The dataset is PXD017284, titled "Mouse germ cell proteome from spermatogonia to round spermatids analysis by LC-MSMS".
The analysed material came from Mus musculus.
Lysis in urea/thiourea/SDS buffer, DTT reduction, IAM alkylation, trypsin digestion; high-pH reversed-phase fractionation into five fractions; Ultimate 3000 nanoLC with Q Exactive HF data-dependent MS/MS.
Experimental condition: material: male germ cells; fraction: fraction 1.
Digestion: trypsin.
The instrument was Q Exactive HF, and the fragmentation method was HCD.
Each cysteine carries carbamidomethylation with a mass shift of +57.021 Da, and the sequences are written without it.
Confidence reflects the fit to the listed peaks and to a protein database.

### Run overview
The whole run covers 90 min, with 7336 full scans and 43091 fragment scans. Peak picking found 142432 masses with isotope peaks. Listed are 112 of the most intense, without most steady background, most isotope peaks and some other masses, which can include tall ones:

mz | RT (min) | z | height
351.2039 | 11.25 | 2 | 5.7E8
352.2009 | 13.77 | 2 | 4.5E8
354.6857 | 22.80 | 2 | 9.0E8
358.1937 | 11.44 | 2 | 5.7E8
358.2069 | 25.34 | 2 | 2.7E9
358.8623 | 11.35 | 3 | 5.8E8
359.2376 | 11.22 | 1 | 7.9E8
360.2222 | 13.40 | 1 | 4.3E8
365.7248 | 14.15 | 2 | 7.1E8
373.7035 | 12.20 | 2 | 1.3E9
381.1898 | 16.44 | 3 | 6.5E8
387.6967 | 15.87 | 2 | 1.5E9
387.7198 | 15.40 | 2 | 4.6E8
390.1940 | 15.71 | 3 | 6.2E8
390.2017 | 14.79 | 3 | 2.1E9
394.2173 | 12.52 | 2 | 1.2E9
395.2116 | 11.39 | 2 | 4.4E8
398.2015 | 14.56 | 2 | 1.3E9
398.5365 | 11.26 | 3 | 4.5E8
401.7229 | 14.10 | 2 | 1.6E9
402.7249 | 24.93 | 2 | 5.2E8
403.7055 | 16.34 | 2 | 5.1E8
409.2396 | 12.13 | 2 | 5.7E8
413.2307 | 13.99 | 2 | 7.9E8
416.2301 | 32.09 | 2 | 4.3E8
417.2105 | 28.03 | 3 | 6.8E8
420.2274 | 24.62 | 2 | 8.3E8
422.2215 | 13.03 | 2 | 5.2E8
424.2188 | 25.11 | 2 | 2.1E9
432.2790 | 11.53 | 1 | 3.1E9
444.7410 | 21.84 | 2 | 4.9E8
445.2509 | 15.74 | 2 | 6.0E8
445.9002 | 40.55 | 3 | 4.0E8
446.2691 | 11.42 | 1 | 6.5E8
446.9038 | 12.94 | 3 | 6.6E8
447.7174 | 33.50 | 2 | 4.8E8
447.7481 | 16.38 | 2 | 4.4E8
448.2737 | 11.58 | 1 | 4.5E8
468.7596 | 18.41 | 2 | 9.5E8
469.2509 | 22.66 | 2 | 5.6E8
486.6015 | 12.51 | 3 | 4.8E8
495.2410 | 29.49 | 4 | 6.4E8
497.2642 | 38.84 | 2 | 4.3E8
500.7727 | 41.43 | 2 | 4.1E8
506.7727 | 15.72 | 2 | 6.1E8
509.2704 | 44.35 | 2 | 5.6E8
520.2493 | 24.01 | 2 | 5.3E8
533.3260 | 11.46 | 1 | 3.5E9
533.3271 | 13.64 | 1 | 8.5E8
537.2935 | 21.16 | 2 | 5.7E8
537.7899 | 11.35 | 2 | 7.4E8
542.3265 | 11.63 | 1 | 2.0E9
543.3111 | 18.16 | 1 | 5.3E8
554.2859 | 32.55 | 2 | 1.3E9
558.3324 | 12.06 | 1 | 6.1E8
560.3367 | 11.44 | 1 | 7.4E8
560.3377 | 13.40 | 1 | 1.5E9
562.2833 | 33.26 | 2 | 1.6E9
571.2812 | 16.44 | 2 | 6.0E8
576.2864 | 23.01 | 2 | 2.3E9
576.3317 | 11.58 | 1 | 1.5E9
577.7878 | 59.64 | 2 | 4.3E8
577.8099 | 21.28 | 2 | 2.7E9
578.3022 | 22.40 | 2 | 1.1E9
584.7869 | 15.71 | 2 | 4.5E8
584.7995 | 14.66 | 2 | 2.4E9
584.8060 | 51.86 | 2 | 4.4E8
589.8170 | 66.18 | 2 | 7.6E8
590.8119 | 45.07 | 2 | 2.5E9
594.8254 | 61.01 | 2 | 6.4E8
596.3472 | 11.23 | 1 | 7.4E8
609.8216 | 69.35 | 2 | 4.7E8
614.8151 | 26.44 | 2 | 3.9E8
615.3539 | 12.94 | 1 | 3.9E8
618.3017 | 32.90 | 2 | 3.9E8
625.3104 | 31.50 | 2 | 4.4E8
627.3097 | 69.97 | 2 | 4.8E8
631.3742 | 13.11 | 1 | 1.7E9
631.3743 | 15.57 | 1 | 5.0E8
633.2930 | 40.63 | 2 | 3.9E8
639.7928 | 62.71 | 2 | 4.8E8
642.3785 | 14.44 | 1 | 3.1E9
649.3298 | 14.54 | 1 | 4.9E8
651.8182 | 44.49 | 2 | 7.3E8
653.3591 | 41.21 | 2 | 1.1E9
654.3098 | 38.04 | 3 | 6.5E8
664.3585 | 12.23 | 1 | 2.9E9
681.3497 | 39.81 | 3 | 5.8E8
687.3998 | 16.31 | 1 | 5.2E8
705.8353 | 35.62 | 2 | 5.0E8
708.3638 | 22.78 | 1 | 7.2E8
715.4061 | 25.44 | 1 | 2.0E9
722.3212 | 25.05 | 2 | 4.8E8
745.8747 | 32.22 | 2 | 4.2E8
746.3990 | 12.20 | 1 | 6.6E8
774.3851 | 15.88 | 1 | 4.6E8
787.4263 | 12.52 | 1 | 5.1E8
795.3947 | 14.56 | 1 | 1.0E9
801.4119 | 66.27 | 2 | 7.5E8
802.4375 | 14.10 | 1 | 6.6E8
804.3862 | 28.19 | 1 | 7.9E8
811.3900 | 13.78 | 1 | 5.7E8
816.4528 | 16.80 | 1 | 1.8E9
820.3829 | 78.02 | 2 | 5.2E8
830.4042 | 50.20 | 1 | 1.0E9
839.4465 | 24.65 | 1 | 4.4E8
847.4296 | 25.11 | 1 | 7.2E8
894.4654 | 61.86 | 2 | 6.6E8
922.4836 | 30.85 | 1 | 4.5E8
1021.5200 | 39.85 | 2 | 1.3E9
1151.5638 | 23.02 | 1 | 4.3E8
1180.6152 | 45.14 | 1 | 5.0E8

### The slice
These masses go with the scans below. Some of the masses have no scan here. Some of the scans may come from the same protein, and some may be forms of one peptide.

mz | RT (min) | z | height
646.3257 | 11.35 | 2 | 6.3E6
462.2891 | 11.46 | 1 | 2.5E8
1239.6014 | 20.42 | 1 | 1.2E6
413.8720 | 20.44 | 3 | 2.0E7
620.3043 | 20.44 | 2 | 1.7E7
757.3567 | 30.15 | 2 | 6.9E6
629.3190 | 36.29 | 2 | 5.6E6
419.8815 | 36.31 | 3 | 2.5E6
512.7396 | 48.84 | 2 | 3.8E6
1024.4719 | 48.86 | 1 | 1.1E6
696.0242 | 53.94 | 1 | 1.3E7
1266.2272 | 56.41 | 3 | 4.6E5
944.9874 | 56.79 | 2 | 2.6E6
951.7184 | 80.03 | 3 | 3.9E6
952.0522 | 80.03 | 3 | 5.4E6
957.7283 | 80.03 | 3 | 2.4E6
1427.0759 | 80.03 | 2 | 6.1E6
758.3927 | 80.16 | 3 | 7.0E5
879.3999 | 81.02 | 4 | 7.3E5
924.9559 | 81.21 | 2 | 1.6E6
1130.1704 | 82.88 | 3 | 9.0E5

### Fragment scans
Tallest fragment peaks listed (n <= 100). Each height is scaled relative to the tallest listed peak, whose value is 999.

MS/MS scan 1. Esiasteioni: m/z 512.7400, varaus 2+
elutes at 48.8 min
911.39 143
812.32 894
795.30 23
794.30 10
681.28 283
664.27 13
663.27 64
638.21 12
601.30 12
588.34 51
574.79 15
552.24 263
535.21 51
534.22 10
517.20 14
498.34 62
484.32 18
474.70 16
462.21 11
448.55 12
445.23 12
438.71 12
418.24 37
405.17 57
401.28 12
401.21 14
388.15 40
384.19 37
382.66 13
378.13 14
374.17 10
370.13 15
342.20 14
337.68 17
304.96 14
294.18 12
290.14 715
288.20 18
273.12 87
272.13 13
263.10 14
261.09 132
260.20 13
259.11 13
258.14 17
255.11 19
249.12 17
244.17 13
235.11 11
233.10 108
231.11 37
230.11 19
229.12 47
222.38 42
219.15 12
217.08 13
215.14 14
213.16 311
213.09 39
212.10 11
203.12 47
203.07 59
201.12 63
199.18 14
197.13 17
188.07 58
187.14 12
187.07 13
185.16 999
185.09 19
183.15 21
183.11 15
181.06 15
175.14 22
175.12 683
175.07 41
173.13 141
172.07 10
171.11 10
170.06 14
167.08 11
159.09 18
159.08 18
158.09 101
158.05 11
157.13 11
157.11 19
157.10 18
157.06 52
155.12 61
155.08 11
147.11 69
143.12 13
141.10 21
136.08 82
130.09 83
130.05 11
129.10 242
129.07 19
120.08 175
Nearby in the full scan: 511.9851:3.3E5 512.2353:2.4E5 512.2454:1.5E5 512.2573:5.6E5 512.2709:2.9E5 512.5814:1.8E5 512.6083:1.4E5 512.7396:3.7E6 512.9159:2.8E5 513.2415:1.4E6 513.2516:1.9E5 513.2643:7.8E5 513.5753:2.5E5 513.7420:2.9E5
Peptide: LVMEFDDR
Assignment confidence: 99%
From: DNA polymerase epsilon catalytic subunit A (Pole, Q9WVF7)
Fragment ions: immonium F at 120.08 | y1-H2O+ at 157.11 | y1-NH3+ at 158.09 | y1+ at 175.12 | a2+ at 185.16 | VM-CO internal at 203.12 | b2+ at 213.16 | VM internal at 231.11 | ME-CO internal at 233.10 | FD-CO internal at 235.11 | ME internal at 261.09 | FD internal at 263.10 | y2-H2O+ at 272.13 | y2-NH3+ at 273.12 | y2+ at 290.14 | FDD internal at 378.13 | y3-NH3+ at 388.15 | y3+ at 405.17 | y4-H2O+ at 534.22 | y4-NH3+ at 535.21 | y4+ at 552.24 | y5-H2O+ at 663.27 | y5+ at 681.28 | y6-NH3+ at 795.30 | y6+ at 812.32 | y7+ at 911.39

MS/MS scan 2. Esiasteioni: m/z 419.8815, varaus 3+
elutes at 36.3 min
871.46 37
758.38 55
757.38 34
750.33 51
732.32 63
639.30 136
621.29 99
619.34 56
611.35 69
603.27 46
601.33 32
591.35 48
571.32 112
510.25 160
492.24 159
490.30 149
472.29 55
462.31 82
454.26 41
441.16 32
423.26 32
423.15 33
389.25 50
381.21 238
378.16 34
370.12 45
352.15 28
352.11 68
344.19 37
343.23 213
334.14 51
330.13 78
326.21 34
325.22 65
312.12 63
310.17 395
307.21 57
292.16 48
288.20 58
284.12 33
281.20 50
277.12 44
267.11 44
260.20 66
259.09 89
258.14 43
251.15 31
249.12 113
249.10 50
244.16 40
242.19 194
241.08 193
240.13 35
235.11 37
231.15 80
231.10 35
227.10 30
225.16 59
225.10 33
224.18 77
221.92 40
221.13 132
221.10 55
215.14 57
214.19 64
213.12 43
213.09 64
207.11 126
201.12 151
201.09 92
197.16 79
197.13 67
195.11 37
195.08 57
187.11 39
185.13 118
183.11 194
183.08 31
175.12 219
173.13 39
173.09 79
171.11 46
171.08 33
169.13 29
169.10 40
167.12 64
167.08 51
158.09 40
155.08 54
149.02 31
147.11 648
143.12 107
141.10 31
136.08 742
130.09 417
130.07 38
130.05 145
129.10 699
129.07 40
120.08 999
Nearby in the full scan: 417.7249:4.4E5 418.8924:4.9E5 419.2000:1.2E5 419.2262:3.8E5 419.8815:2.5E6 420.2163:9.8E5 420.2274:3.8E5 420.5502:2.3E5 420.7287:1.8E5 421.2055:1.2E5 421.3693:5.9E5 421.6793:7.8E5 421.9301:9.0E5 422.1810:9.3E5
Peptide: KLTFEEEAYK
Assignment confidence: 99%
From: Protein HTATIP2 (Htatip2, Q9Z2G9)
Fragment ions: immonium F at 120.08 | y1-H2O+ at 129.10 | y1-NH3+ at 130.09 | immonium Y at 136.08 | y1+ at 147.11 | EA-CO internal at 173.09 | EA-H2O internal at 183.08 | LT-H2O internal at 197.13 | EA internal at 201.09 | AY-CO internal at 207.11 | a2+ at 214.19 | LT internal at 215.14 | TF-CO internal at 221.13 | b2-H2O+ at 224.18 | b2-NH3+ at 225.16 | EE-CO internal at 231.10 | AY internal at 235.11 | EE-H2O internal at 241.08 | b2+ at 242.19 | TF internal at 249.12 | EE internal at 259.09 | FE internal at 277.12 | y2-H2O+ at 292.16 | y2+ at 310.17 | EEA-H2O internal at 312.12 | b3-H2O+ at 325.22 | b3-NH3+ at 326.21 | EEA internal at 330.13 | b3+ at 343.23 | TFE internal at 378.16 | y3+ at 381.21 | a4+ at 462.31 | b4-H2O+ at 472.29 | b4+ at 490.30 | y4-H2O+ at 492.24 | y4+ at 510.25 | a5+ at 591.35 | b5-H2O+ at 601.33 | b5+ at 619.34 | y5-H2O+ at 621.29 | y5+ at 639.30 | y6-H2O+ at 750.33

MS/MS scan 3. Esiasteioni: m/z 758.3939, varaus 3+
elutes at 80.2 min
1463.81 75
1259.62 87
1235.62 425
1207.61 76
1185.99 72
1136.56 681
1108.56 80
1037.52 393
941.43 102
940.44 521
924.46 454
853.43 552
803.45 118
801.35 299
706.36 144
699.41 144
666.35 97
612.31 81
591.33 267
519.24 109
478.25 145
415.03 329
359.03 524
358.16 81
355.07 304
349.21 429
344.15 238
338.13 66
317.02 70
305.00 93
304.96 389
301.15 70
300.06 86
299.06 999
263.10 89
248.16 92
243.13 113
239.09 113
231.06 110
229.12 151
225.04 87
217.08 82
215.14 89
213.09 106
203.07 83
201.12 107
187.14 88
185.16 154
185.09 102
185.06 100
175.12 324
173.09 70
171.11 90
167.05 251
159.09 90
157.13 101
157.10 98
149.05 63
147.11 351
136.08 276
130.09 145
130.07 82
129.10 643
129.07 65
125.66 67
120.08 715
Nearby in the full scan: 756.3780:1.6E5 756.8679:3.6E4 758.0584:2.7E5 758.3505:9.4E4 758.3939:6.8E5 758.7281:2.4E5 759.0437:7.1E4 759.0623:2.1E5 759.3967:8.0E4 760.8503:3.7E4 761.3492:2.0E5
Peptide: DDLVERPDPVVLAFDIETTK at M+1
Assignment confidence: 99%
From: DNA polymerase epsilon catalytic subunit A (Pole, Q9WVF7)
Fragment ions: immonium F at 120.08 | y1-H2O+ at 129.10 | y1-NH3+ at 130.09 | y1+ at 147.11 | PD-CO internal at 185.09 | DL-CO internal at 201.12 | a2+ at 203.07 | PD internal at 213.09 | IE-CO internal at 215.14 | DL internal at 229.12 | b2+ at 231.06 | IE internal at 243.13 | y2+ at 248.16 | FD internal at 263.10 | b3+ at 344.15 | y3+ at 349.21 | DIE internal at 358.16 | y4+ at 478.25 | b9++ at 519.24 | y5+ at 591.33 | b12-NH3++ at 666.35 | y6+ at 706.36 | y7+ at 853.43 | y8+ at 924.46 | b8+ at 940.44 | a10+ at 1108.56 | b10+ at 1136.56 | b11+ at 1235.62

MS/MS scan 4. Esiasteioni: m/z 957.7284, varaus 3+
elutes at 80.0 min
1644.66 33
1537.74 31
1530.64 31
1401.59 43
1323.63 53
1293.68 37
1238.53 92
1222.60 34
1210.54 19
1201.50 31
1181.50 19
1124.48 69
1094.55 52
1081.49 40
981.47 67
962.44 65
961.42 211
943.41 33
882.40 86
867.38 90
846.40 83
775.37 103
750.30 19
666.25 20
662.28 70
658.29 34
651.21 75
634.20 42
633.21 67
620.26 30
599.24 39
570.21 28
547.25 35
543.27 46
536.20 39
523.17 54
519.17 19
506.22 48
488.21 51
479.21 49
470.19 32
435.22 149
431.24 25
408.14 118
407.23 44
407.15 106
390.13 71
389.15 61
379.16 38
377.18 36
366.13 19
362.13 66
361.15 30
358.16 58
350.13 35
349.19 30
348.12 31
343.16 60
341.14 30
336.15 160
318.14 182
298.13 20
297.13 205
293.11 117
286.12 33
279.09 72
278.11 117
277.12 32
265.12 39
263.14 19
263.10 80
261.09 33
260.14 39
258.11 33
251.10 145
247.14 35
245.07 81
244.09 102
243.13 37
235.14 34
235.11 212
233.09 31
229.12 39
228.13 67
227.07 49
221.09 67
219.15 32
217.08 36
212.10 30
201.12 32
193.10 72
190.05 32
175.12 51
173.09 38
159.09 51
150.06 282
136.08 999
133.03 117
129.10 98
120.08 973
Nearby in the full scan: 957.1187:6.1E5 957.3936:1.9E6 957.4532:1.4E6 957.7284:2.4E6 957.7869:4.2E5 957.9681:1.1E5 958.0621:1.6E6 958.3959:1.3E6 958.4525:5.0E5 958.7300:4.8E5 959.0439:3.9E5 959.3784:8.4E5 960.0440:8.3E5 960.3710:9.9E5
Peptide: ATMKDDLADYGGYEGGYVQDYEDFM(+15.99) at M+2
Assignment confidence: 85%
Other candidates: something else, 15%
From: Eukaryotic translation initiation factor 3 subunit J-A (Eif3j1, Q3UGC7) (or a close relative)
Fragment ions: immonium F at 120.08 | immonium Y at 136.08 | b2+ at 173.09 | EGG internal at 244.09 | YGG internal at 278.11 | b3-H2O+ at 286.12 | VQD internal at 343.16 | ADY internal at 350.13 | GGYV internal at 377.18 | DYE-H2O internal at 390.13 | QDY internal at 407.15 | DYE internal at 408.14 | YVQD internal at 506.22 | DYED internal at 523.17 | QDYE internal at 536.20 | b5+ at 547.25 | b6+ at 662.28 | b7+ at 775.37 | b8+ at 846.40 | b9-H2O+ at 943.41 | b9+ at 961.42 | b10+ at 1124.48 | b11+ at 1181.50 | a12+ at 1210.54 | b12+ at 1238.53 | b13+ at 1401.59 | b14+ at 1530.64 | b16+ at 1644.66

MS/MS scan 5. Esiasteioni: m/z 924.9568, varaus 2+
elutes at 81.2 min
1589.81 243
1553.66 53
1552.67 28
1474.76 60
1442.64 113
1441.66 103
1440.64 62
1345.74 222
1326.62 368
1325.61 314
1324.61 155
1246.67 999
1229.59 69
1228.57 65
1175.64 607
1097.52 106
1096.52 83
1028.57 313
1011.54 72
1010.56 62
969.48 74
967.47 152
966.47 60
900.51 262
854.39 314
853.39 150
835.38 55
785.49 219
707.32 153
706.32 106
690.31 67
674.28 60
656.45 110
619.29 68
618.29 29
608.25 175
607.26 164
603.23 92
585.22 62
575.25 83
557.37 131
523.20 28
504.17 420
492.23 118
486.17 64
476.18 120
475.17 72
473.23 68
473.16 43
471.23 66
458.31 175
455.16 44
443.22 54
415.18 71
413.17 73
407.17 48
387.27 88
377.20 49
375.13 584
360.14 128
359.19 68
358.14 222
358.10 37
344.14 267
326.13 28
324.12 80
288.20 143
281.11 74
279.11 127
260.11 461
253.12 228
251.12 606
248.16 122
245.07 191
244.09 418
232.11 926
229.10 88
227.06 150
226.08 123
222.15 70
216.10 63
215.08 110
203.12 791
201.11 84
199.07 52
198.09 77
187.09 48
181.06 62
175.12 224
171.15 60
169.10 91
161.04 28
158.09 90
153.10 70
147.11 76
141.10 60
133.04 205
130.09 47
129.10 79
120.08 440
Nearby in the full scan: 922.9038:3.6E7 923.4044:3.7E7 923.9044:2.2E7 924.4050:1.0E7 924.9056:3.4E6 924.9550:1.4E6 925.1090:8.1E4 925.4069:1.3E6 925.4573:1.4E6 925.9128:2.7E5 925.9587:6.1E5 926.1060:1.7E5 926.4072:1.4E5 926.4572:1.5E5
Peptide: CVDEVAFQDEVVAVLR
Assignment confidence: 99%
From: Replication factor C subunit 4 (Rfc4, Q99J62)
Fragment ions: immonium F at 120.08 | a1+ at 133.04 | y1-NH3+ at 158.09 | y1+ at 175.12 | QD-CO internal at 216.10 | a2+ at 232.11 | QD internal at 244.09 | b2+ at 260.11 | y2+ at 288.20 | VDE-H2O internal at 326.13 | VDE internal at 344.14 | b3+ at 375.13 | y3+ at 387.27 | DEVA internal at 415.18 | y4+ at 458.31 | a4+ at 476.18 | b4-H2O+ at 486.17 | b4+ at 504.17 | y5+ at 557.37 | a5+ at 575.25 | b5+ at 603.23 | y6+ at 656.45 | b6+ at 674.28 | y7+ at 785.49 | y8+ at 900.51 | y9-H2O+ at 1010.56 | y9-NH3+ at 1011.54 | y9+ at 1028.57 | y10+ at 1175.64 | y11+ at 1246.67 | y12+ at 1345.74 | y14+ at 1589.81

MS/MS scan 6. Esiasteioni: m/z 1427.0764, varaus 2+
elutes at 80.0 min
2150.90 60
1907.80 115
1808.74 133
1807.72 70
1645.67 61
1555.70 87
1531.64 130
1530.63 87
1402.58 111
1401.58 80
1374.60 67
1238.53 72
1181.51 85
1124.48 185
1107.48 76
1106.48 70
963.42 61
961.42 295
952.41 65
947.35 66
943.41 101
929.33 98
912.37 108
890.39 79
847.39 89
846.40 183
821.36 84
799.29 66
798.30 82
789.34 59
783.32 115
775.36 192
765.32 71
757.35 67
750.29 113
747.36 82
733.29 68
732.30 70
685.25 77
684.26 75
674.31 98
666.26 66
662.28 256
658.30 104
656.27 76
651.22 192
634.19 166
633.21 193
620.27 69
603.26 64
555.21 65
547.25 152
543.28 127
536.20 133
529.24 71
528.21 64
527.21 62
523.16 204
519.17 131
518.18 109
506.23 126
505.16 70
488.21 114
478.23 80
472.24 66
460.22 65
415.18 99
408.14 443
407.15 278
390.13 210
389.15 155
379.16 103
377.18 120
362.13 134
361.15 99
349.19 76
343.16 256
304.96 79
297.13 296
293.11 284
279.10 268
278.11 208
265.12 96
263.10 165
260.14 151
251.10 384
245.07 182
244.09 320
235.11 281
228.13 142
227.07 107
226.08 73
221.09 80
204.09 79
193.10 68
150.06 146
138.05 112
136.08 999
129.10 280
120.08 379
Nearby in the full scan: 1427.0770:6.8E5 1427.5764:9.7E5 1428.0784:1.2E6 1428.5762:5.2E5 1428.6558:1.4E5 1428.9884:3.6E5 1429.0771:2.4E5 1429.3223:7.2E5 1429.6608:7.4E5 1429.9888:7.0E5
Peptide: ATMKDDLADYGGYEGGYVQDYEDFM
Assignment confidence: 99%
From: Eukaryotic translation initiation factor 3 subunit J-A (Eif3j1, Q3UGC7) (or a close relative)
Fragment ions: immonium F at 120.08 | immonium Y at 136.08 | y1+ at 150.06 | EGG-H2O internal at 226.08 | EGG internal at 244.09 | YGG internal at 278.11 | y2+ at 297.13 | VQD internal at 343.16 | GGYV internal at 377.18 | DYE-H2O internal at 390.13 | QDY internal at 407.15 | DYE internal at 408.14 | DDLA internal at 415.18 | KDDL internal at 472.24 | YVQD internal at 506.23 | DYED internal at 523.16 | b5-H2O+ at 529.24 | QDYE internal at 536.20 | b5+ at 547.25 | b6+ at 662.28 | a7+ at 747.36 | b7-H2O+ at 757.35 | b7+ at 775.36 | b8+ at 846.40 | y7-H2O+ at 929.33 | b9-H2O+ at 943.41 | y7+ at 947.35 | b9+ at 961.42 | b10-H2O+ at 1106.48 | b10-H2O+ 13C at 1107.48 | b10+ at 1124.48 | b11+ at 1181.51 | b12+ at 1238.53 | b13+ at 1401.58 | b13+ 13C at 1402.58 | b14+ at 1530.63 | b14+ 13C at 1531.64 | b17+ at 1807.72 | b17+ 13C at 1808.74

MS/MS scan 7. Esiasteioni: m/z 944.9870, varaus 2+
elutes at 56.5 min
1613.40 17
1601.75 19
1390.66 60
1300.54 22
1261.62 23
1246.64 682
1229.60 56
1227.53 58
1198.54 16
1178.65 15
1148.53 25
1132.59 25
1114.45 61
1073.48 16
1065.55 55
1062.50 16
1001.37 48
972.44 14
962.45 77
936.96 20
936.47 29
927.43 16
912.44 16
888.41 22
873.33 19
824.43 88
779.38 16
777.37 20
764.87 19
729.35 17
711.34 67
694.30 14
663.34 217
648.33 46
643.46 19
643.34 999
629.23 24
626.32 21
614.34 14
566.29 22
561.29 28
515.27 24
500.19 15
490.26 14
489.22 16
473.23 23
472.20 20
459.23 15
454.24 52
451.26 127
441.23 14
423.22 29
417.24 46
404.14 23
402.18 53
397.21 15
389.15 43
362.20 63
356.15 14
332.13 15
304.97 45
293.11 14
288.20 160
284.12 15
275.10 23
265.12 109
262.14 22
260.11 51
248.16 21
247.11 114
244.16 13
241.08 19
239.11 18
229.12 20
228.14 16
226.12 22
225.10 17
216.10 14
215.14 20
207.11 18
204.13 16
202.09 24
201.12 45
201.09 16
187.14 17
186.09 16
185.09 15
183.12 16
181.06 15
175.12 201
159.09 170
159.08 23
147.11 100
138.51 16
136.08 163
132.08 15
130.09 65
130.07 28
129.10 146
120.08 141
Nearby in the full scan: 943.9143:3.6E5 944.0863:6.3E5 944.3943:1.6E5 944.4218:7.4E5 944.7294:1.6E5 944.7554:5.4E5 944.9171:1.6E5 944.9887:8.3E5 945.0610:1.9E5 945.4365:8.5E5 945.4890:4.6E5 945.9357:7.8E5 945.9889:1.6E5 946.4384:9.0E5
Peptide: RAPEQELPPLDPEEIR
Assignment confidence: 90%
From: Ribonucleoprotein PTB-binding 1 (Raver1, Q9CW46)
Fragment ions: y1+ at 175.12 | LD-CO internal at 201.12 | LD internal at 229.12 | y2+ at 288.20 | PEE internal at 356.15 | y3+ at 417.24 | PPLD internal at 423.22 | b4+ at 454.24 | y5-NH3+ at 626.32 | y5+ at 643.34 | b12-H2O++ at 663.34 | b6+ at 711.34 | b7+ at 824.43 | p-NH3++ at 936.47 | y9+ at 1065.55 | y10+ at 1178.65 | b11-NH3+ at 1229.60 | b11+ at 1246.64

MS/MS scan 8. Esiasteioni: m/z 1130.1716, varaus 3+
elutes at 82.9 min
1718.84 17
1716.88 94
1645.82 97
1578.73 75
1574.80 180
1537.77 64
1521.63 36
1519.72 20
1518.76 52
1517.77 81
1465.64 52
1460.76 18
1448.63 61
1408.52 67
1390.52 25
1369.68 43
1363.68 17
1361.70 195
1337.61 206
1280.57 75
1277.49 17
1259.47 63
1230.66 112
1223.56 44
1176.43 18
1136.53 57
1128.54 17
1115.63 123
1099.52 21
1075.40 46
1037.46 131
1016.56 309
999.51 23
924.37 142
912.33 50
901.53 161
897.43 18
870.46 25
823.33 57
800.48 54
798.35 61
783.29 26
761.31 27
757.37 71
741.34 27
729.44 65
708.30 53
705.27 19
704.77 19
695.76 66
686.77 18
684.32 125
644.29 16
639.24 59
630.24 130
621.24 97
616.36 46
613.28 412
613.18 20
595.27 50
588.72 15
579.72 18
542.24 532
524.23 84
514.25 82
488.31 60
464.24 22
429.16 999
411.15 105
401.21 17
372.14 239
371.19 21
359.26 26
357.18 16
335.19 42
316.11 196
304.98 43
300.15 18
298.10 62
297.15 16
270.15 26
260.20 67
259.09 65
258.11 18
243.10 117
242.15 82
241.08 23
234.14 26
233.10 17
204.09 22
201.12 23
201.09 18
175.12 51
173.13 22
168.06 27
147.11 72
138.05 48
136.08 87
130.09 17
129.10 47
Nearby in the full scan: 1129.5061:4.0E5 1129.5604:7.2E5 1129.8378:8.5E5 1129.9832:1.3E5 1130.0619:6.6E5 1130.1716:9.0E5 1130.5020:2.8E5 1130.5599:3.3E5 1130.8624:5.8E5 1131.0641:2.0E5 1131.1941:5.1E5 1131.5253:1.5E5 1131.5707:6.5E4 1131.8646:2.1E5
Peptide: EQDHASDEYTTMLSSILQGGSVITDEDETSK at M+2
Assignment confidence: 99%
From: DNA polymerase epsilon catalytic subunit A (Pole, Q9WVF7)
Fragment ions: y1-H2O+ at 129.10 | y1-NH3+ at 130.09 | immonium Y at 136.08 | y1+ at 147.11 | y2+ at 234.14 | b2-NH3+ at 241.08 | b2+ at 258.11 | y3+ at 335.19 | y4+ at 464.24 | b10-H2O++ at 579.72 | b10++ at 588.72 | b11-H2O++ at 630.24 | b11++ at 639.24 | b12-H2O++ at 695.76 | b12++ at 704.77 | b12++ 13C at 705.27 | y6+ at 708.30 | b13++ at 761.31 | b7+ at 783.29 | y7+ at 823.33 | b8+ at 912.33 | y8+ at 924.37 | y9+ at 1037.46 | b9+ at 1075.40 | y10+ at 1136.53 | b10+ at 1176.43 | y11+ at 1223.56 | b11-H2O+ at 1259.47 | b11+ at 1277.49 | y12+ at 1280.57 | y13+ at 1337.61 | b12-H2O+ at 1390.52 | b12+ at 1408.52 | y14-NH3+ at 1448.63 | y14+ at 1465.64 | b13+ at 1521.63 | y15+ at 1578.73

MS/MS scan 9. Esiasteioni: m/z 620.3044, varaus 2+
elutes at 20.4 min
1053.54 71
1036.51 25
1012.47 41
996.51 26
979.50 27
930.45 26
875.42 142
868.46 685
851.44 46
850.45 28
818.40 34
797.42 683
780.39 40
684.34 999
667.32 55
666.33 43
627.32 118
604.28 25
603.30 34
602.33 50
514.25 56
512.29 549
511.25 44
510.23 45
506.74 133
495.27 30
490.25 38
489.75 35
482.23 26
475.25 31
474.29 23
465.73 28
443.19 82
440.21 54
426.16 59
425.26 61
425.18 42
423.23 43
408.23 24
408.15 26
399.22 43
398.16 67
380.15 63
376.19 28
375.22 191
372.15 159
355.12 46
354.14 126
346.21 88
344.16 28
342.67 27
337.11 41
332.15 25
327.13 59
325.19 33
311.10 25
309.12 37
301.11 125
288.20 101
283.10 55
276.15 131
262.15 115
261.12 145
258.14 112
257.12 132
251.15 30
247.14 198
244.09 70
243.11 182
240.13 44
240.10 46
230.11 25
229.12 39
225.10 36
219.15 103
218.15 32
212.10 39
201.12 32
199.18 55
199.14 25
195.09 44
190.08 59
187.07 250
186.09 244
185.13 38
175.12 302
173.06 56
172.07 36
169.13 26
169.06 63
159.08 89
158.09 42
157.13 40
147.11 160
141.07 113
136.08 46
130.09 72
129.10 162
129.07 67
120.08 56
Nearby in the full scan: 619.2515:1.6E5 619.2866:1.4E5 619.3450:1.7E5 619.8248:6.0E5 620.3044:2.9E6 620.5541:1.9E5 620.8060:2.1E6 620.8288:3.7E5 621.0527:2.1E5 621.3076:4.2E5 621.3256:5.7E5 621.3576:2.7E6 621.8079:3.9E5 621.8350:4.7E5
Peptide: ADGQALGDSHLR
Assignment confidence: 99%
From: Ribonucleoprotein PTB-binding 1 (Raver1, Q9CW46)
Fragment ions: AL-CO internal at 157.13 | y1-NH3+ at 158.09 | a2+ at 159.08 | b2-H2O+ at 169.06 | DG internal at 173.06 | y1+ at 175.12 | AL internal at 185.13 | GQ internal at 186.09 | b2+ at 187.07 | SH internal at 225.10 | b3+ at 244.09 | HL internal at 251.15 | GQA internal at 257.12 | y2+ at 288.20 | DGQ internal at 301.11 | y6++ at 342.67 | a4+ at 344.16 | b4-H2O+ at 354.14 | b4-NH3+ at 355.12 | b4+ at 372.15 | y7++ at 399.22 | y3-NH3+ at 408.23 | y3+ at 425.26 | b5-NH3+ at 426.16 | b5+ at 443.19 | y9-H2O++ at 489.75 | y9-NH3++ at 490.25 | y4-NH3+ at 495.27 | y4+ at 512.29 | y5+ at 627.32 | y6-H2O+ at 666.33 | y6-NH3+ at 667.32 | y6+ at 684.34 | y7-NH3+ at 780.39 | y7+ at 797.42 | y8-H2O+ at 850.45 | y8-NH3+ at 851.44 | y8+ at 868.46 | y9+ at 996.51 | y10-NH3+ at 1036.51 | y10+ at 1053.54

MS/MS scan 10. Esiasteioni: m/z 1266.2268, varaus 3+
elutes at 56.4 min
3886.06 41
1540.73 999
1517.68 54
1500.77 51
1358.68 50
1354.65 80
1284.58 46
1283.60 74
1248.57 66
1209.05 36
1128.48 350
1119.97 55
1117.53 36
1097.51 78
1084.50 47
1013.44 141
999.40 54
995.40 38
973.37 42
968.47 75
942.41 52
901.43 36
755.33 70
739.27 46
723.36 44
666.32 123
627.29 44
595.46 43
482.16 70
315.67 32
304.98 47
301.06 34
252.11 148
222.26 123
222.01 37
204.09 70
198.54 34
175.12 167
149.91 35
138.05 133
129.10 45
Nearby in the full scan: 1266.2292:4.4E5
Peptide: none found

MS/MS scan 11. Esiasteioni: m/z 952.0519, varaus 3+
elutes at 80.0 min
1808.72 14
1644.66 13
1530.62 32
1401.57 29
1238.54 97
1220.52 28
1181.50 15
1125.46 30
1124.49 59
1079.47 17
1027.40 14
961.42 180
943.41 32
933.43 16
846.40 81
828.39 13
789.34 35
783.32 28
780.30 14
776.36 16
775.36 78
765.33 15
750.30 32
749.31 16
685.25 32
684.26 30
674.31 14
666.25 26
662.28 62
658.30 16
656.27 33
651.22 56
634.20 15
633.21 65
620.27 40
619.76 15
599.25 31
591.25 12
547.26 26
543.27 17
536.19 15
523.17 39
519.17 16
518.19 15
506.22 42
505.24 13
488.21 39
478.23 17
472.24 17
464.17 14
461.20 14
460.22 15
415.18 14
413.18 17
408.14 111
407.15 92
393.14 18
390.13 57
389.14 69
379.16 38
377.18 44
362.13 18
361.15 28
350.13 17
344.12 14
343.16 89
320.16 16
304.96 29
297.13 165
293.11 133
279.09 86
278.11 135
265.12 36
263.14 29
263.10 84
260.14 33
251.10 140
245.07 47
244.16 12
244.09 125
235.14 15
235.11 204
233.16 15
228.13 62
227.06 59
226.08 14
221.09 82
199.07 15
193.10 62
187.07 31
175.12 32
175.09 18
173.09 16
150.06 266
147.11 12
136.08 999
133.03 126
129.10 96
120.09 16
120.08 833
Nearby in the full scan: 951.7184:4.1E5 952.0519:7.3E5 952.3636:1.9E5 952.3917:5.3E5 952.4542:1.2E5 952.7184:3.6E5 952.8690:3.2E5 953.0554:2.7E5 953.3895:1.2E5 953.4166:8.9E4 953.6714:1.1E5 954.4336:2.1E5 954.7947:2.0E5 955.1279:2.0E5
Peptide: ATMKDDLADYGGYEGGYVQDYEDFM at M+1
Assignment confidence: 98%
From: Eukaryotic translation initiation factor 3 subunit J-A (Eif3j1, Q3UGC7) (or a close relative)
Fragment ions: immonium F at 120.08 | immonium Y at 136.08 | y1+ at 150.06 | b2+ at 173.09 | AD internal at 187.07 | YG-CO internal at 193.10 | YG internal at 221.09 | ED-H2O internal at 227.06 | VQ internal at 228.13 | DF-CO internal at 235.11 | YV-CO internal at 235.14 | QD internal at 244.09 | ED internal at 245.07 | MK internal at 260.14 | DF internal at 263.10 | YV internal at 263.14 | YE-CO internal at 265.12 | YGG internal at 278.11 | YE internal at 293.11 | y2+ at 297.13 | GYV internal at 320.16 | VQD internal at 343.16 | ADY internal at 350.13 | GGYV internal at 377.18 | DYE-H2O internal at 390.13 | DYGG internal at 393.14 | QDY internal at 407.15 | DYE internal at 408.14 | DDLA internal at 415.18 | KDDL internal at 472.24 | YVQD internal at 506.22 | DYED internal at 523.17 | QDYE internal at 536.19 | b5+ at 547.26 | b11++ at 591.25 | b12++ at 619.76 | b12++ 13C at 620.27 | b6+ at 662.28 | b7+ at 775.36 | b8-H2O+ at 828.39 | b8+ at 846.40 | a9+ at 933.43 | b9-H2O+ at 943.41 | b9+ at 961.42 | b10+ at 1124.49 | b11+ at 1181.50 | b12-H2O+ at 1220.52 | b12+ at 1238.54 | b13+ at 1401.57 | b14+ at 1530.62 | b16+ at 1644.66

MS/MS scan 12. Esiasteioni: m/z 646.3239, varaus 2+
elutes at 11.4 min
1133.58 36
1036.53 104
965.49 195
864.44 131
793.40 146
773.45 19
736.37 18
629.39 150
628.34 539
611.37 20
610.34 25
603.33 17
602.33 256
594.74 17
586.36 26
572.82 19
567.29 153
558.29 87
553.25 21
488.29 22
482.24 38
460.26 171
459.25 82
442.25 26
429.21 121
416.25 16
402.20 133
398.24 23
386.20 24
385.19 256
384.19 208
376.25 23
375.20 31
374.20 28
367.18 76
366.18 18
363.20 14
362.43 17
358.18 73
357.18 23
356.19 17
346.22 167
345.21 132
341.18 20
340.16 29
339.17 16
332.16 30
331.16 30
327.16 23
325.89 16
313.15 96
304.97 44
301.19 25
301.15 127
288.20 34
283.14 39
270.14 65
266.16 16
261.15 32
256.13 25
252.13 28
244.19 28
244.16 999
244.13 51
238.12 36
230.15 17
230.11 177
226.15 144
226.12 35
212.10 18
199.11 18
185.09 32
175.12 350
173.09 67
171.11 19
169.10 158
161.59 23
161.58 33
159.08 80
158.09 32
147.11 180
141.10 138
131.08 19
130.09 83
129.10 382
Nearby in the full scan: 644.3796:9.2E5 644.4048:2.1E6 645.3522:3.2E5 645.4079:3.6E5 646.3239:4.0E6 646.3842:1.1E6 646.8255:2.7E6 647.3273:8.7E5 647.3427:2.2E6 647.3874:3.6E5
Peptide: GTPATAGSSGETKK
Assignment confidence: 99%
From: Replication factor C subunit 4 (Rfc4, Q99J62)
Fragment ions: y1-H2O+ at 129.10 | y1-NH3+ at 130.09 | a2+ at 131.08 | y1+ at 147.11 | b2+ at 159.08 | b3-H2O+ at 238.12 | b3+ at 256.13 | b4+ at 327.16 | y3+ at 376.25 | y12-H2O++ at 558.29 | y12++ at 567.29 | y7+ at 736.37 | y8+ at 793.40 | y9+ at 864.44 | y10+ at 965.49 | y11+ at 1036.53 | y12+ at 1133.58

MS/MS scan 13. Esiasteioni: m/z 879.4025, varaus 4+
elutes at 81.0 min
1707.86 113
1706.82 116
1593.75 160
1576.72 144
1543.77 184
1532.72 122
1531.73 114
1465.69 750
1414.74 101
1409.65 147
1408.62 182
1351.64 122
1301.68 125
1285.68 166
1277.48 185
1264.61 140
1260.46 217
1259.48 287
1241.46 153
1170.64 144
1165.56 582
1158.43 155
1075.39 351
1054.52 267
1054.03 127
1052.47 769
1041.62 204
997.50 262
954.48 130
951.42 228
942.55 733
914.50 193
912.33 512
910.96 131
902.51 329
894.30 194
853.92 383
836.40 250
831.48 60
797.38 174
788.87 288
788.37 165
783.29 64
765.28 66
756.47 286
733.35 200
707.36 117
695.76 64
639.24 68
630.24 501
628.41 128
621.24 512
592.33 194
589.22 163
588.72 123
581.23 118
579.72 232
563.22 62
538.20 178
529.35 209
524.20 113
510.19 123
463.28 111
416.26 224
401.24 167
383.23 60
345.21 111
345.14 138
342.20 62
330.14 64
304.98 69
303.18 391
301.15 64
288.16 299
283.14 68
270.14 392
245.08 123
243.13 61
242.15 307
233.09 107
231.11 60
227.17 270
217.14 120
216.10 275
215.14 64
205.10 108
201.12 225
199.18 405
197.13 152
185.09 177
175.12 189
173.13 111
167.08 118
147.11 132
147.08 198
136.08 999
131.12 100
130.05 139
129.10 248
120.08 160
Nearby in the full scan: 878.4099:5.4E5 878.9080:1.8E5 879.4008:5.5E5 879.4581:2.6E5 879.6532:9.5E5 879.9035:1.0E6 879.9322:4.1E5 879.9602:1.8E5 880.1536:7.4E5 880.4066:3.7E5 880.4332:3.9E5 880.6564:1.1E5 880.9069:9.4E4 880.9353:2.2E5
Peptide: EQDHASDEYTTMLSSILQGGSVITDEDETSKK
Assignment confidence: 99%
From: DNA polymerase epsilon catalytic subunit A (Pole, Q9WVF7)
Fragment ions: y1-H2O+ at 129.10 | immonium Y at 136.08 | y1+ at 147.11 | LS-CO internal at 173.13 | IT-H2O internal at 197.13 | IL-CO internal at 199.18 | LS internal at 201.12 | TM-CO internal at 205.10 | IT internal at 215.14 | IL internal at 227.17 | TM internal at 233.09 | LQ internal at 242.15 | DE internal at 245.08 | y5-NH3++ at 288.16 | GGSV internal at 301.15 | QGGS internal at 330.14 | a3+ at 345.14 | y3-NH3+ at 345.21 | LSSI internal at 401.24 | y4+ at 463.28 | b4+ at 510.19 | b9++ at 538.20 | b5-H2O+ at 563.22 | b10-H2O++ at 579.72 | b5+ at 581.23 | b10++ at 588.72 | y5+ at 592.33 | b11-H2O++ at 630.24 | b11++ at 639.24 | b12-H2O++ at 695.76 | y6+ at 707.36 | y14++ at 733.35 | b7-H2O+ at 765.28 | b7+ at 783.29 | y15-H2O++ at 788.37 | y15-NH3++ at 788.87 | y15++ at 797.38 | y7+ at 836.40 | y16++ at 853.92 | b8+ at 912.33 | y8+ at 951.42 | y19++ at 997.50 | y9+ at 1052.47 | y20++ at 1054.03 | b9+ at 1075.39 | b10-H2O+ at 1158.43 | y10+ at 1165.56 | b11-H2O+ at 1259.48 | b11-NH3+ at 1260.46 | y11+ at 1264.61 | b11+ at 1277.48 | y12+ at 1351.64 | y14+ at 1465.69 | y15-NH3+ at 1576.72 | y15+ at 1593.75 | y16+ at 1706.82

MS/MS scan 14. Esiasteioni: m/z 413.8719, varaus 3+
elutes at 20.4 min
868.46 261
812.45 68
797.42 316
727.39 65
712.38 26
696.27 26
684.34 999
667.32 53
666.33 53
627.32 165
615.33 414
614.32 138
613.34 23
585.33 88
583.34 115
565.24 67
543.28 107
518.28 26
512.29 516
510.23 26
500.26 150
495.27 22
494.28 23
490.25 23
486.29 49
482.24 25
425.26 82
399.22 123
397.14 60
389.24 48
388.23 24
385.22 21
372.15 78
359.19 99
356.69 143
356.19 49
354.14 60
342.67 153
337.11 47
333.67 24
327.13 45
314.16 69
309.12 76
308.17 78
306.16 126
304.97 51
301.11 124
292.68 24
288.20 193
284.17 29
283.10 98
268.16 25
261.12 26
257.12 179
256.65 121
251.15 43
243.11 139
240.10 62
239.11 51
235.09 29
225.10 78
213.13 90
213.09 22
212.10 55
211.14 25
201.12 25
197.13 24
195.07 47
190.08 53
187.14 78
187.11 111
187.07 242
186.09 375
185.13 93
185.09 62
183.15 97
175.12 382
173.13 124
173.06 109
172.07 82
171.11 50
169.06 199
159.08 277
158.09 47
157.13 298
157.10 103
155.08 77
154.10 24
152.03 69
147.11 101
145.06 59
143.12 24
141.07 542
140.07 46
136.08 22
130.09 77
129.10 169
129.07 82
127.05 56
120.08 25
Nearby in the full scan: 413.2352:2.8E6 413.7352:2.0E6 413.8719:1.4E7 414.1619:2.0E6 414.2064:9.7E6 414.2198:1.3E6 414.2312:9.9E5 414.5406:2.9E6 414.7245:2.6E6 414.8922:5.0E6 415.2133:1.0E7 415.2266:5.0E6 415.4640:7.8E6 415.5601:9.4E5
Same neutral mass as scan 9, in a different charge state and at about the same time. Shared peaks include scan 9's y3+, y4+, y5+, y6+, y6++, y7+, y7++ and y8+.
Peptide: ADGQALGDSHLR
Assignment confidence: 99%
From: Ribonucleoprotein PTB-binding 1 (Raver1, Q9CW46)
Fragment ions: LG-CO internal at 143.12 | DG-CO internal at 145.06 | AL-CO internal at 157.13 | y1-NH3+ at 158.09 | a2+ at 159.08 | b2-H2O+ at 169.06 | LG internal at 171.11 | DG internal at 173.06 | y1+ at 175.12 | AL internal at 185.13 | GQ internal at 186.09 | b2+ at 187.07 | y3++ at 213.13 | SH internal at 225.10 | HL internal at 251.15 | y4++ at 256.65 | GQA internal at 257.12 | y2+ at 288.20 | DGQ internal at 301.11 | y5++ at 314.16 | y6-H2O++ at 333.67 | y6++ at 342.67 | b4-H2O+ at 354.14 | b4+ at 372.15 | GDSH internal at 397.14 | y7++ at 399.22 | y3+ at 425.26 | y9-NH3++ at 490.25 | y4-H2O+ at 494.28 | y4-NH3+ at 495.27 | y4+ at 512.29 | y5+ at 627.32 | y6-H2O+ at 666.33 | y6-NH3+ at 667.32 | y6+ at 684.34 | y7+ at 797.42 | y8+ at 868.46

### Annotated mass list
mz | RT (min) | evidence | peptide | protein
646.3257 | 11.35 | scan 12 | GTPATAGSSGETKK | Rfc4
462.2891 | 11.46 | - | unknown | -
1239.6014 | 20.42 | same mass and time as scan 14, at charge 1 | ADGQALGDSHLR | Raver1
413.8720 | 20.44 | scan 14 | ADGQALGDSHLR | Raver1
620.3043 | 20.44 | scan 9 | ADGQALGDSHLR | Raver1
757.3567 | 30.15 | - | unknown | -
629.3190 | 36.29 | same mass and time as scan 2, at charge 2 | KLTFEEEAYK | Htatip2
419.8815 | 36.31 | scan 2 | KLTFEEEAYK | Htatip2
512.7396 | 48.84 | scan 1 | LVMEFDDR | Pole
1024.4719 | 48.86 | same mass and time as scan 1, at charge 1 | LVMEFDDR | Pole
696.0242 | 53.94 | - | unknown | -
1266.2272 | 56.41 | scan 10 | unknown | -
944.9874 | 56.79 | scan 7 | RAPEQELPPLDPEEIR | Raver1
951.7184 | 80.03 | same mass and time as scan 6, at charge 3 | ATMKDDLADYGGYEGGYVQDYEDFM | Eif3j1 (or a close relative)
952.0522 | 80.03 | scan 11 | ATMKDDLADYGGYEGGYVQDYEDFM at M+1 | Eif3j1 (or a close relative)
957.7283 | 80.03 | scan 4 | ATMKDDLADYGGYEGGYVQDYEDFM(+15.99) at M+2 | Eif3j1 (or a close relative)
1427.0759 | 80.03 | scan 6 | ATMKDDLADYGGYEGGYVQDYEDFM | Eif3j1 (or a close relative)
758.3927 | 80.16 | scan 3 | DDLVERPDPVVLAFDIETTK at M+1 | Pole
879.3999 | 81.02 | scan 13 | EQDHASDEYTTMLSSILQGGSVITDEDETSKK | Pole
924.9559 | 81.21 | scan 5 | CVDEVAFQDEVVAVLR | Rfc4
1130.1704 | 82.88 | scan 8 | EQDHASDEYTTMLSSILQGGSVITDEDETSK at M+2 | Pole

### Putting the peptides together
- Scans 1, 3, 8 and 13: 4 peptides of DNA polymerase epsilon catalytic subunit A (Pole, Q9WVF7). These scans cover residues 179-210, 261-280 and 1703-1710 of its 2283 residues.
- Scans 5 and 12: 2 peptides of Replication factor C subunit 4 (Rfc4, Q99J62). These scans cover residues 21-34 and 48-63 of its 364 residues.
- Scans 7, 9 and 14: 2 peptides of Ribonucleoprotein PTB-binding 1 (Raver1, Q9CW46). These scans cover residues 30-45 and 282-293 of its 748 residues.